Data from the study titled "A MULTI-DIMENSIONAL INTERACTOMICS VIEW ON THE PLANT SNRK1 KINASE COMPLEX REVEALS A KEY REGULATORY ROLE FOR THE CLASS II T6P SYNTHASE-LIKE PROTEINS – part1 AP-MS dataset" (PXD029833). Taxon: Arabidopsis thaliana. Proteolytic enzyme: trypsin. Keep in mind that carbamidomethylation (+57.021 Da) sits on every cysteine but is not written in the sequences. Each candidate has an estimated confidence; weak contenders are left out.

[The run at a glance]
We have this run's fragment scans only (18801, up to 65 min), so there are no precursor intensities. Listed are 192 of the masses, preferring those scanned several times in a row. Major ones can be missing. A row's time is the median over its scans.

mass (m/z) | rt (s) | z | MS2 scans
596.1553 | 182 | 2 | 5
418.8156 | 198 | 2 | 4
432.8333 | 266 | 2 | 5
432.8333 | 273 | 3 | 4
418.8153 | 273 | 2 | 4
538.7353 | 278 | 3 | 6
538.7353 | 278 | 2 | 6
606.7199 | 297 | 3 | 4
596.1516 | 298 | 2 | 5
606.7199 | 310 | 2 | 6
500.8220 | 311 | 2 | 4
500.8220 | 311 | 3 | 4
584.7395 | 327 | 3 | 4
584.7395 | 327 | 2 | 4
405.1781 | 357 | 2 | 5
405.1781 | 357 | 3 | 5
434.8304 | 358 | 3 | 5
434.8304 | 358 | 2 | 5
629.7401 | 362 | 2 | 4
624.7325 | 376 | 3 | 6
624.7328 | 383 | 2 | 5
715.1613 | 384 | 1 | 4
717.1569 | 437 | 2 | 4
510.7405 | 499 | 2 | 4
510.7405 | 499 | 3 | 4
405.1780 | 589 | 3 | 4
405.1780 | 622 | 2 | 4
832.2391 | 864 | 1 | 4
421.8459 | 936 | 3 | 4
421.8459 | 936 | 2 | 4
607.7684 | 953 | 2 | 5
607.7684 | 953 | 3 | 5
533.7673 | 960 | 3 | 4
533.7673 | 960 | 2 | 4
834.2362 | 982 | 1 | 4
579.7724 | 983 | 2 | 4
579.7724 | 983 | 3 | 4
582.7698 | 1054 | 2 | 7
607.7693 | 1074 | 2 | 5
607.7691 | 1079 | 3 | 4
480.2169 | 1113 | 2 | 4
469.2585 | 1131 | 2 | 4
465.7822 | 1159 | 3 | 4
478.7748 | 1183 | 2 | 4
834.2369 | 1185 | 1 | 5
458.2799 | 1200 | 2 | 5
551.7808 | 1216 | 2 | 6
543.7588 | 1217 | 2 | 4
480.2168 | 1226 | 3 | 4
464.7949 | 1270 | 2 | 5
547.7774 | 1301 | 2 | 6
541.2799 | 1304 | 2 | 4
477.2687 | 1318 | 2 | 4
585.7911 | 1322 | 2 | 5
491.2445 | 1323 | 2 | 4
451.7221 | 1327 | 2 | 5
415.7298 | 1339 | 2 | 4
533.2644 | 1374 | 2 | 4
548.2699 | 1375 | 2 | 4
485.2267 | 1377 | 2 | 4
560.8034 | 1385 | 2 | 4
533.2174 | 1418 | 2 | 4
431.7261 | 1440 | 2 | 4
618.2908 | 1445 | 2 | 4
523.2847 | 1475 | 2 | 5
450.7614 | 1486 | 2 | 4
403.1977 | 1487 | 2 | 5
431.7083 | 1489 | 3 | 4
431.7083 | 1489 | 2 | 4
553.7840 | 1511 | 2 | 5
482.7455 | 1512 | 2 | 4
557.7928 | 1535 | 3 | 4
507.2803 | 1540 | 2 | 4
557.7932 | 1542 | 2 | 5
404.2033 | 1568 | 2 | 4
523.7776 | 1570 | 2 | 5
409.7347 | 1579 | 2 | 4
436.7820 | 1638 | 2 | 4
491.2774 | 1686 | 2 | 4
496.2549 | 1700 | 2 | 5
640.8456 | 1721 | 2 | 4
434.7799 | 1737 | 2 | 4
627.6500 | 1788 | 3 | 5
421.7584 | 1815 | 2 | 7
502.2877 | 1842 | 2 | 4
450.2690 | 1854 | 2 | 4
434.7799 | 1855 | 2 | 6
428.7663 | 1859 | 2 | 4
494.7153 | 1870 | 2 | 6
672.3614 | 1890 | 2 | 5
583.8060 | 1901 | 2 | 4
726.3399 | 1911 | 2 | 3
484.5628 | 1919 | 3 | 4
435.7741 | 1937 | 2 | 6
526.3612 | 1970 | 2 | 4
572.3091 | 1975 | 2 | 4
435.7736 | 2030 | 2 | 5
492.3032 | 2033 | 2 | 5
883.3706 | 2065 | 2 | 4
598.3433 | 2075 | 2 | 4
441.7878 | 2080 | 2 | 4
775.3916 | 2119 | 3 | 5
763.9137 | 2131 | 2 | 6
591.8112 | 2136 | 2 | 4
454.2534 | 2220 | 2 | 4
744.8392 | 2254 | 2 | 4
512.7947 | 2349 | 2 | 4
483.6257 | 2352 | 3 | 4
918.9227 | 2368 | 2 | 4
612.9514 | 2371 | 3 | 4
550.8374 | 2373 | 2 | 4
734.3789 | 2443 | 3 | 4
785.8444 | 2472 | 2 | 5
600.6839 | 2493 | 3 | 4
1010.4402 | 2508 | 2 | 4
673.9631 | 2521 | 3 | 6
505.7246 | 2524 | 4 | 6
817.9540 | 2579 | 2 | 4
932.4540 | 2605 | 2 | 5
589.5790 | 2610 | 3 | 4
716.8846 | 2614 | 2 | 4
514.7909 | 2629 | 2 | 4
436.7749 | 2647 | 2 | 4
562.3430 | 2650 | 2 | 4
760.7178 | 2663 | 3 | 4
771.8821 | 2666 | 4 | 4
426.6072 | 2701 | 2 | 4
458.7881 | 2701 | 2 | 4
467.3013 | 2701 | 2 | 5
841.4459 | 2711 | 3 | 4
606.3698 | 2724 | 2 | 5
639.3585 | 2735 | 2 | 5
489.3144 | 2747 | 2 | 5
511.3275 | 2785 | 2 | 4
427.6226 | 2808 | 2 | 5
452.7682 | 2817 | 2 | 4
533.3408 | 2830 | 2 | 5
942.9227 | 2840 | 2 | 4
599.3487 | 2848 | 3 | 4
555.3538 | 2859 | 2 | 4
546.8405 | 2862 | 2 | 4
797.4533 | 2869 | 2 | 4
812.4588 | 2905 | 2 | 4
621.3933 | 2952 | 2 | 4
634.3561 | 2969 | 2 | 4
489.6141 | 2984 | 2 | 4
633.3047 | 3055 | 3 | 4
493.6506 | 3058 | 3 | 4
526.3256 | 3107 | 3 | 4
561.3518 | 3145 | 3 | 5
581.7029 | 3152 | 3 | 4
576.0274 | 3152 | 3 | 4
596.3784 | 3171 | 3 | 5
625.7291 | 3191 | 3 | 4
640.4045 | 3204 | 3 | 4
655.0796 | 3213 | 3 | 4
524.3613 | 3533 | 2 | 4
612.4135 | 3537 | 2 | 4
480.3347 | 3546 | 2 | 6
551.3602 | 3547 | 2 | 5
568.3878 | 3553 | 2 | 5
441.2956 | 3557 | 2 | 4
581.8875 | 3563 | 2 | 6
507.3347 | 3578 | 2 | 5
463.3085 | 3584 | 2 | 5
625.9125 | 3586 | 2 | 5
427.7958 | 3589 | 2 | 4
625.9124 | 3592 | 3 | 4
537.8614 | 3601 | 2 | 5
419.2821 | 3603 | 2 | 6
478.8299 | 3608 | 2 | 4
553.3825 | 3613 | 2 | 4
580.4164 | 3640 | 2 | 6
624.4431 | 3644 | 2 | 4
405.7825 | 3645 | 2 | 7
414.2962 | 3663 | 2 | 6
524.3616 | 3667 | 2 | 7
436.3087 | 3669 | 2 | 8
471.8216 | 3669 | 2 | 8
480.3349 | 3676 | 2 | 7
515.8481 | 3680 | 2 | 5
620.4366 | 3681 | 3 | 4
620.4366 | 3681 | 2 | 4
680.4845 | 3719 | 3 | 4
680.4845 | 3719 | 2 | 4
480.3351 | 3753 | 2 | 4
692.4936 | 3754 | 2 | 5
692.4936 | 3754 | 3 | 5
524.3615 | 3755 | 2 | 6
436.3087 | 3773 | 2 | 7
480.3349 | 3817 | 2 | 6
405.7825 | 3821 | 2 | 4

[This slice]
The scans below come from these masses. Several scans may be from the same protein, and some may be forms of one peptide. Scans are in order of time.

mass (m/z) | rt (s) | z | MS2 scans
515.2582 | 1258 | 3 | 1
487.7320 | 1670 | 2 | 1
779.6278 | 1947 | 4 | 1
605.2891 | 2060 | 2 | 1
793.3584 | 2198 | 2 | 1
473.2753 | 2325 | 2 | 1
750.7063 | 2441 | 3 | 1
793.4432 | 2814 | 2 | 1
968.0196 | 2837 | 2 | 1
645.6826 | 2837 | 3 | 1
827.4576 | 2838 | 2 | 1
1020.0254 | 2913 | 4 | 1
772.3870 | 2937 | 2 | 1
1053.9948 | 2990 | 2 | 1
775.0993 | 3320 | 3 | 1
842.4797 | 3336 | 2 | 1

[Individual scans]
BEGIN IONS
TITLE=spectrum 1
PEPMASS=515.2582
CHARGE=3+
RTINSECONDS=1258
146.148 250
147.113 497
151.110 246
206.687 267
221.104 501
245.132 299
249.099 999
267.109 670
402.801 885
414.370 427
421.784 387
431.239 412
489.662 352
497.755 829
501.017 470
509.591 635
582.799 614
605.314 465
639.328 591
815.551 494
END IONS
Ranking:
  EHLSTDAGKEVTEK | very likely
From: Sterol carrier protein 2 (SCP2, Q9FMN0)
Fragment matches: {"y1": 147.11, "b2-H2O": 249.10, "b2": 267.11, "y8(2+)": 431.24, "precursor-NH3(3+)": 509.59, "y11(2+)": 582.80, "y5": 605.31, "y12(2+)": 639.33}

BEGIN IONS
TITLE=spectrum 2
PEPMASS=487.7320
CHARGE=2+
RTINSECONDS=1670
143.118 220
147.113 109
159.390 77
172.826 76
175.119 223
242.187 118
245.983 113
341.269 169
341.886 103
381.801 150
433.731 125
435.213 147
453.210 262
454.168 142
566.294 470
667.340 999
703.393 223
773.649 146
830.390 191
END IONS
Ranking:
  SGYTLYDR | near certain
From: GrpE protein homolog 2, mitochondrial (Mge2, Q8LB47)
Fragment matches: {"y1": 175.12, "y7-H2O(2+)": 435.21, "y3": 453.21, "y4": 566.29, "y5": 667.34}

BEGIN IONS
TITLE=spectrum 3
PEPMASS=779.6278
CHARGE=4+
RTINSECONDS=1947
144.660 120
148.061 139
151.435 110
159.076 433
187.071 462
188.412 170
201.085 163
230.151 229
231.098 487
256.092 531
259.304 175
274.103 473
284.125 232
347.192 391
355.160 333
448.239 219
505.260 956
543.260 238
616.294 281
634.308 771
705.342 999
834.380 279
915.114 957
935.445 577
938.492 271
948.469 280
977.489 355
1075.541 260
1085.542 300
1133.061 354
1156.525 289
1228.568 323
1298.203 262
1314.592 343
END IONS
Ranking:
  DASVETAKPDAAASGEGEKPVAVTEAEGTKAE | very likely
From: Clathrin light chain 1 (At2g20760, Q9SKU1)
Fragment matches: {"y1": 148.06, "a2": 159.08, "b2": 187.07, "y2-H2O": 201.09, "internal TK": 230.15, "internal ET": 231.10, "b3-H2O": 256.09, "b3": 274.10, "internal PDA": 284.13, "y3": 347.19, "b4-H2O": 355.16, "y4": 448.24, "y5": 505.26, "b11(2+)": 543.26, "y6-H2O": 616.29, "y6": 634.31, "y7": 705.34, "y8": 834.38, "y28(3+)": 915.11, "b24-NH3(2+)": 1133.06}

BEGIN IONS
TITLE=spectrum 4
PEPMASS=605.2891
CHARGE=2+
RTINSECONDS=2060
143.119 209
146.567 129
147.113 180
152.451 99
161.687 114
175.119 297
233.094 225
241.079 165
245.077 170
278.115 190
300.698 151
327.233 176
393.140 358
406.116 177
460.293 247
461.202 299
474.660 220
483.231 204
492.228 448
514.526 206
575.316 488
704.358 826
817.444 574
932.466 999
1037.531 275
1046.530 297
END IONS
Ranking:
  YNDLEDTLAR | near certain
From: Uncharacterized protein AT4g12070 (F16J13.140, Q9SZ72)
Fragment matches: {"y1": 175.12, "internal ED": 245.08, "b2": 278.12, "b3": 393.14, "y4": 460.29, "y5": 575.32, "y6": 704.36, "y7": 817.44, "y8": 932.47, "y9": 1046.53}

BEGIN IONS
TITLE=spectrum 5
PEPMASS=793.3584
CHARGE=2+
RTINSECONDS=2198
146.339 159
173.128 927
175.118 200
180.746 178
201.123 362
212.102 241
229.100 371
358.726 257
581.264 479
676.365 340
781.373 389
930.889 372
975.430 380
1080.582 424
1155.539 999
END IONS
Ranking:
  SIDDPNYTVGFSDR | very likely
From: Uncharacterized protein AT4g12070 (F16J13.140, Q9SZ72)
Fragment matches: {"a2": 173.13, "y1": 175.12, "b2": 201.12, "internal PN": 212.10, "y5": 581.26, "y7": 781.37, "y10": 1155.54}

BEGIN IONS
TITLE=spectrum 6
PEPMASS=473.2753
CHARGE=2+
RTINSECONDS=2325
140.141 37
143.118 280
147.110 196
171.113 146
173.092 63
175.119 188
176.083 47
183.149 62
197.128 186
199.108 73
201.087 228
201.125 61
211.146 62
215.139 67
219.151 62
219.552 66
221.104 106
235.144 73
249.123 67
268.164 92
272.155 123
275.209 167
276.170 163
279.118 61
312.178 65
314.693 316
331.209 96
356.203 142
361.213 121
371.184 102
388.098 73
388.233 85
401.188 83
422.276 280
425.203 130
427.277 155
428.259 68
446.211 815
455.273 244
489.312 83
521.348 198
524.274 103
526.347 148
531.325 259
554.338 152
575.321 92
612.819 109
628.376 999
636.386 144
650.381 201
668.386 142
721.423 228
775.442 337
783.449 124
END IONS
Ranking:
  (pyro)-QLAEVFKK | near certain
From: GrpE protein homolog 2, mitochondrial (Mge2, Q8LB47)
Fragment matches: {"y1": 147.11, "a2": 197.13, "a3": 268.16, "y2": 275.21, "y6(2+)": 361.21, "y3": 422.28, "b4": 425.20, "y4": 521.35, "b5": 524.27, "y5": 650.38, "y6": 721.42}

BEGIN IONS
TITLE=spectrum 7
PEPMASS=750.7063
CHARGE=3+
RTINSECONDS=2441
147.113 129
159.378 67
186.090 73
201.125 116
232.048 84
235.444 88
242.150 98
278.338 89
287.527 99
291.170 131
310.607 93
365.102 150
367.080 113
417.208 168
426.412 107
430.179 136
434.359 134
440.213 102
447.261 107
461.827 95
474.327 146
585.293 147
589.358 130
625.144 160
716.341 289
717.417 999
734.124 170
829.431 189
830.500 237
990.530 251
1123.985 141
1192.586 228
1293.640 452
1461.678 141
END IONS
Ranking:
  ASKPSNMLQTSDCLGADTLIK | near certain
From: Guanine nucleotide-binding protein-like NSN1 (NSN1, Q9M8Z5)
Fragment matches: {"y1": 147.11, "internal LQ": 242.15, "internal PSNM": 430.18, "y4": 474.33, "y5": 589.36, "b7": 716.34, "y7": 717.42, "b8": 829.43, "y8": 830.50, "y9": 990.53, "y11": 1192.59, "y12": 1293.64}

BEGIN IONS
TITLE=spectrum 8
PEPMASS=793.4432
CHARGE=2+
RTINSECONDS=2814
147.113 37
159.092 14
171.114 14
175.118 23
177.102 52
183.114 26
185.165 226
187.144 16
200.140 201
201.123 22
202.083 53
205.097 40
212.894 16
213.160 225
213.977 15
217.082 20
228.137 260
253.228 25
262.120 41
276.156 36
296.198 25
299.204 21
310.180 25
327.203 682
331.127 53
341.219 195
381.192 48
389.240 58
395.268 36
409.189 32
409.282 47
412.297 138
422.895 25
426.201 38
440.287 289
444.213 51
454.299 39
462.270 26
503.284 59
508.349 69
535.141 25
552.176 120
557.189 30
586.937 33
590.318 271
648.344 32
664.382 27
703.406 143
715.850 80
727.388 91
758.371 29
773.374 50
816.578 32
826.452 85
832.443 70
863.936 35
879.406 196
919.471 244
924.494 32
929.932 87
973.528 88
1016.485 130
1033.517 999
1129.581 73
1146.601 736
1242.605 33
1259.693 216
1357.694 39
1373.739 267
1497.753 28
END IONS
Ranking:
  VLNLINSEISNLEK | near certain
From: Calcyclin-binding protein (At1g30070, F4I4Q9)
Fragment matches: {"y1": 147.11, "internal IS-H2O": 183.11, "a2": 185.17, "internal LN-CO": 200.14, "internal IS": 201.12, "internal NS": 202.08, "b2": 213.16, "internal SE": 217.08, "internal LN": 228.14, "y2": 276.16, "b3-NH3": 310.18, "b3": 327.20, "internal NSE": 331.13, "internal LNL": 341.22, "y3": 389.24, "b4": 440.29, "internal INSE": 444.21, "y4": 503.28, "y5": 590.32, "y6": 703.41, "y7": 832.44, "y8": 919.47, "y9-NH3": 1016.49, "y9": 1033.52, "y10-NH3": 1129.58, "y10": 1146.60, "y11": 1259.69, "y12": 1373.74}

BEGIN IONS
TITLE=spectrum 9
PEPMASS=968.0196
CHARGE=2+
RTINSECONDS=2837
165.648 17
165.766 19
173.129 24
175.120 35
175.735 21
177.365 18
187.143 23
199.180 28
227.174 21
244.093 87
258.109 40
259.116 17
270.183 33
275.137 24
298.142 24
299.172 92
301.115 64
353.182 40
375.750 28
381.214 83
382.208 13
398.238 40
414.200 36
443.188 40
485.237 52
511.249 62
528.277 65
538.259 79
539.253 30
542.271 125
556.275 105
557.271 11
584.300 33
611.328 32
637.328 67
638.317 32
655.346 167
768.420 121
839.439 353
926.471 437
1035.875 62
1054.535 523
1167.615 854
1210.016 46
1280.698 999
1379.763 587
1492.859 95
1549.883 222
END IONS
Ranking:
  AADQGLVILQSPTVGYFR | near certain
From: Is a member of the PF|00364 Biotin-requiring enzymes family (BLP1, Q8VZ68)
Fragment matches: {"y1": 175.12, "internal IL-CO": 199.18, "internal IL": 227.17, "internal DQ": 244.09, "b3": 258.11, "internal GLV": 270.18, "internal QGL": 299.17, "internal DQG": 301.12, "internal QGLV": 398.24, "internal DQGL": 414.20, "b5": 443.19, "a6": 528.28, "b6-H2O": 538.26, "b6-NH3": 539.25, "y4": 542.27, "b6": 556.28, "b7-H2O": 637.33, "b7-NH3": 638.32, "b7": 655.35, "b8": 768.42, "y7": 839.44, "y8": 926.47, "y9": 1054.54, "y10": 1167.62, "y11": 1280.70, "y12": 1379.76, "y13": 1492.86, "y14": 1549.88}

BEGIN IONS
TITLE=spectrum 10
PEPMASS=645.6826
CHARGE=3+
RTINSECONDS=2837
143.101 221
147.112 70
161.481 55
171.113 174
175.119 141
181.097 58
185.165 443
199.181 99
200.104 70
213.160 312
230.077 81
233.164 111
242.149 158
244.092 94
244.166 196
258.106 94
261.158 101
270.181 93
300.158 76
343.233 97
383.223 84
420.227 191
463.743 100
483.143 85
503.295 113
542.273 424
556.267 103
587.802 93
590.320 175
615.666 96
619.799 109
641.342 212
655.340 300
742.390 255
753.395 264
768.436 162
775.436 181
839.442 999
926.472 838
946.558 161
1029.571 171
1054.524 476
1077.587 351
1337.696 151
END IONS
The same neutral mass as scan 9, at another charge and at about the same time. The peaks in common include scan 9's b6, b7, b8, y1, y4, y7, y8 and y9.
Ranking:
  AADQGLVILQSPTVGYFR | near certain
From: Is a member of the PF|00364 Biotin-requiring enzymes family (BLP1, Q8VZ68)
Fragment matches: {"internal GL": 171.11, "y1": 175.12, "internal LV-CO": 185.17, "internal LV": 213.16, "internal LQ": 242.15, "internal DQ": 244.09, "b3": 258.11, "internal GLV": 270.18, "y7(2+)": 420.23, "y8(2+)": 463.74, "y4": 542.27, "b6": 556.27, "y5": 641.34, "b7": 655.34, "y6": 742.39, "b8": 768.44, "y14(2+)": 775.44, "y7": 839.44, "y8": 926.47, "y9": 1054.52}

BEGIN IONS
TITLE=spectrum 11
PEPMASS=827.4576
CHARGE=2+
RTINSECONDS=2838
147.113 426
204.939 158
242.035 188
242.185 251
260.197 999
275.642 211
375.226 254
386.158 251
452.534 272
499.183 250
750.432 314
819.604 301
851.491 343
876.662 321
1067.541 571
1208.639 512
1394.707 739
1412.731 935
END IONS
Ranking:
  KLGFEEVTYIVDLK | near certain
From: Sterol carrier protein 2 (SCP2, Q9FMN0)
Fragment matches: {"y1": 147.11, "b2": 242.19, "y2": 260.20, "y3": 375.23, "y6": 750.43, "y7": 851.49, "b9": 1067.54, "y10": 1208.64, "b12": 1394.71, "y12": 1412.73}

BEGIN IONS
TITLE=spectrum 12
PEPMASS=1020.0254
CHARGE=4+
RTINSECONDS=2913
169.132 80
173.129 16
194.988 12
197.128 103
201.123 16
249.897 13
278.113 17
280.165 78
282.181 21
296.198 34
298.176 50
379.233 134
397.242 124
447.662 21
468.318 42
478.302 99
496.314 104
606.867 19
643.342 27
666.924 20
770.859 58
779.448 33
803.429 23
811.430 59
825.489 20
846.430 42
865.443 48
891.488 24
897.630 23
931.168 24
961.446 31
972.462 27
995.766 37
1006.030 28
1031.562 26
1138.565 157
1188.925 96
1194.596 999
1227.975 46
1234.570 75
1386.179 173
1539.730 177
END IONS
Ranking:
  VPVTVPAPVSSSGKPVSSSALNYVTLGTFSWDQDNDKVK | very likely
From: Calcyclin-binding protein (At1g30070, F4I4Q9)
Fragment matches: {"a2": 169.13, "internal VT-CO": 173.13, "b2": 197.13, "internal VT": 201.12, "internal NY": 278.11, "internal PVT-H2O": 280.17, "b3": 296.20, "internal PVT": 298.18, "b4-H2O": 379.23, "b4": 397.24, "a5": 468.32, "b5-H2O": 478.30, "b5": 496.31, "y7": 846.43, "b22(2+)": 1031.56, "y32(3+)": 1138.57, "y34(3+)": 1194.60, "y10": 1234.57, "y25(2+)": 1386.18}

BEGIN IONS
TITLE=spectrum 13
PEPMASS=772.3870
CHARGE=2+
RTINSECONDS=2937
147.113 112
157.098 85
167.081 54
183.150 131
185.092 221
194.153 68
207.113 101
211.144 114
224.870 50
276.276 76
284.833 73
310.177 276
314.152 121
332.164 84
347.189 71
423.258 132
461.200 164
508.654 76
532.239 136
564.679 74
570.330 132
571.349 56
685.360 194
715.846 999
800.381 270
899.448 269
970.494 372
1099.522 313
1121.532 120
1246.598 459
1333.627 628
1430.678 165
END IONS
Ranking:
  IPSFEAVDDFLYK | near certain
From: Guanine nucleotide-binding protein-like NSN1 (NSN1, Q9M8Z5)
Fragment matches: {"y1": 147.11, "internal PS-CO": 157.10, "internal PS-H2O": 167.08, "a2": 183.15, "internal PS": 185.09, "b2": 211.14, "y2": 310.18, "y3": 423.26, "internal PSFE": 461.20, "internal PSFEA": 532.24, "y4": 570.33, "y5": 685.36, "y12(2+)": 715.85, "y6": 800.38, "y7": 899.45, "y8": 970.49, "y9": 1099.52, "b10": 1121.53, "y10": 1246.60, "y11": 1333.63, "y12": 1430.68}

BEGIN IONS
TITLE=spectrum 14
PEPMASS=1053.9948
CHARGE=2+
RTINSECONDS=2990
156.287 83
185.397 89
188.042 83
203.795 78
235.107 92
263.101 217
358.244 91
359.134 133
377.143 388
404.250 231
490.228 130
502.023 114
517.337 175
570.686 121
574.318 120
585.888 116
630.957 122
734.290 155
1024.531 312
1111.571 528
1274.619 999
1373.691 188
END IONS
Ranking:
  DFNIDEVYSGESSFIGSLK | near certain
From: Guanine nucleotide-binding protein-like NSN1 (NSN1, Q9M8Z5)
Fragment matches: {"a2": 235.11, "b2": 263.10, "b3-H2O": 359.13, "b3": 377.14, "y4": 404.25, "b4": 490.23, "y5": 517.34, "b6": 734.29, "y10": 1024.53, "y11": 1111.57, "y12": 1274.62, "y13": 1373.69}

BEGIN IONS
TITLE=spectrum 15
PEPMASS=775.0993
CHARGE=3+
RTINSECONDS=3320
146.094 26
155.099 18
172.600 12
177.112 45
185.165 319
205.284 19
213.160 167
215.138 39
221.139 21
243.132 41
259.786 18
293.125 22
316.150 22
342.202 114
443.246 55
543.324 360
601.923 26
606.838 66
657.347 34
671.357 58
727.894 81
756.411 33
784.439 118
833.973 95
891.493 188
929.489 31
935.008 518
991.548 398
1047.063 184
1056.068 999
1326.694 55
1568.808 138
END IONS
Ranking:
  VIELSDVILEVLDARDPLGTR | near certain
From: Guanine nucleotide-binding protein-like NSN1 (NSN1, Q9M8Z5)
Fragment matches: {"a2": 185.17, "b2": 213.16, "internal IE-CO": 215.14, "internal IE": 243.13, "internal LSD": 316.15, "b3": 342.20, "y8(2+)": 443.25, "y5": 543.32, "y11(2+)": 606.84, "b6": 657.35, "y12(2+)": 671.36, "y13(2+)": 727.89, "b7": 756.41, "y14(2+)": 784.44, "y15(2+)": 833.97, "y16(2+)": 891.49, "y17(2+)": 935.01, "y18(2+)": 991.55, "y19-H2O(2+)": 1047.06, "y19(2+)": 1056.07}

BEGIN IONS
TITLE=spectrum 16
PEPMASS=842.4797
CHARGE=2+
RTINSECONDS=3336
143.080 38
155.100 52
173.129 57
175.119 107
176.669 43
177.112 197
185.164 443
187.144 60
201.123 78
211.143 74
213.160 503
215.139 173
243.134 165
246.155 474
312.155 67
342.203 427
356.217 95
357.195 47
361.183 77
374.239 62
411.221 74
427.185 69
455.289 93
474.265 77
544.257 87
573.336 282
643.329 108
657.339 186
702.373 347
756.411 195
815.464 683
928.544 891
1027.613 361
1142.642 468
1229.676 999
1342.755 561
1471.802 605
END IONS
Against scan 15, the neutral mass is about 639.33 Da lighter. Recurring here: that scan's b2, b3, b6 and b7.
Ranking:
  VIELSDVILEVLDAR | near certain
From: Guanine nucleotide-binding protein-like NSN1 (NSN1, Q9M8Z5)
Fragment matches: {"internal LS-CO": 173.13, "y1": 175.12, "a2": 185.16, "internal LS": 201.12, "b2": 213.16, "internal IE-CO": 215.14, "internal IE": 243.13, "y2": 246.16, "b3": 342.20, "internal IEL": 356.22, "y3": 361.18, "b4": 455.29, "y4": 474.27, "y5": 573.34, "b6": 657.34, "y6": 702.37, "b7": 756.41, "y7": 815.46, "y8": 928.54, "y9": 1027.61, "y10": 1142.64, "y11": 1229.68, "y12": 1342.76, "y13": 1471.80}

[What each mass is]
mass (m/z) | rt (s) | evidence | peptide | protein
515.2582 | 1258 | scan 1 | EHLSTDAGKEVTEK | SCP2
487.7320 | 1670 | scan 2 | SGYTLYDR | Mge2
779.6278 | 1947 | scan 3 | DASVETAKPDAAASGEGEKPVAVTEAEGTKAE | At2g20760
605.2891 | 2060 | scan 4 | YNDLEDTLAR | F16J13.140
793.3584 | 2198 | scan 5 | SIDDPNYTVGFSDR | F16J13.140
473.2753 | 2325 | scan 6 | (pyro)-QLAEVFKK | Mge2
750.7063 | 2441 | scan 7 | ASKPSNMLQTSDCLGADTLIK | NSN1
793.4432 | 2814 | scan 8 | VLNLINSEISNLEK | Calcyclin-binding protein (F4I4Q9)
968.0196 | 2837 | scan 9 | AADQGLVILQSPTVGYFR | BLP1
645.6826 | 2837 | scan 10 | AADQGLVILQSPTVGYFR | BLP1
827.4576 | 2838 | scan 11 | KLGFEEVTYIVDLK | SCP2
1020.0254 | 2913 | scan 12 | VPVTVPAPVSSSGKPVSSSALNYVTLGTFSWDQDNDKVK | Calcyclin-binding protein (F4I4Q9)
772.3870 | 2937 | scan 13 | IPSFEAVDDFLYK | NSN1
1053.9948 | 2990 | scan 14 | DFNIDEVYSGESSFIGSLK | NSN1
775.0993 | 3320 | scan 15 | VIELSDVILEVLDARDPLGTR | NSN1
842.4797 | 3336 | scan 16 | VIELSDVILEVLDAR | NSN1

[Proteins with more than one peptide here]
- Scans 1 and 11: 2 peptides of Sterol carrier protein 2 (SCP2, Q9FMN0). These scans cover residues 17-30 and 43-56 of its 123 residues.
- Scans 2 and 6: 2 peptides of GrpE protein homolog 2, mitochondrial (Mge2, Q8LB47). These scans cover residues 249-256 and 296-303 of its 327 residues.
- Scans 4 and 5: 2 peptides of Uncharacterized protein AT4g12070 (F16J13.140, Q9SZ72). These scans cover residues 118-131 and 218-227 of its 501 residues.
- Scans 7, 13, 14, 15 and 16: 5 peptides of Guanine nucleotide-binding protein-like NSN1 (NSN1, Q9M8Z5). These scans cover residues 133-153, 219-239, 356-368 and 426-444 of its 582 residues.
- Scans 8 and 12: 2 peptides of Calcyclin-binding protein (At1g30070, F4I4Q9). These scans cover residues 24-37 and 51-89 of its 229 residues.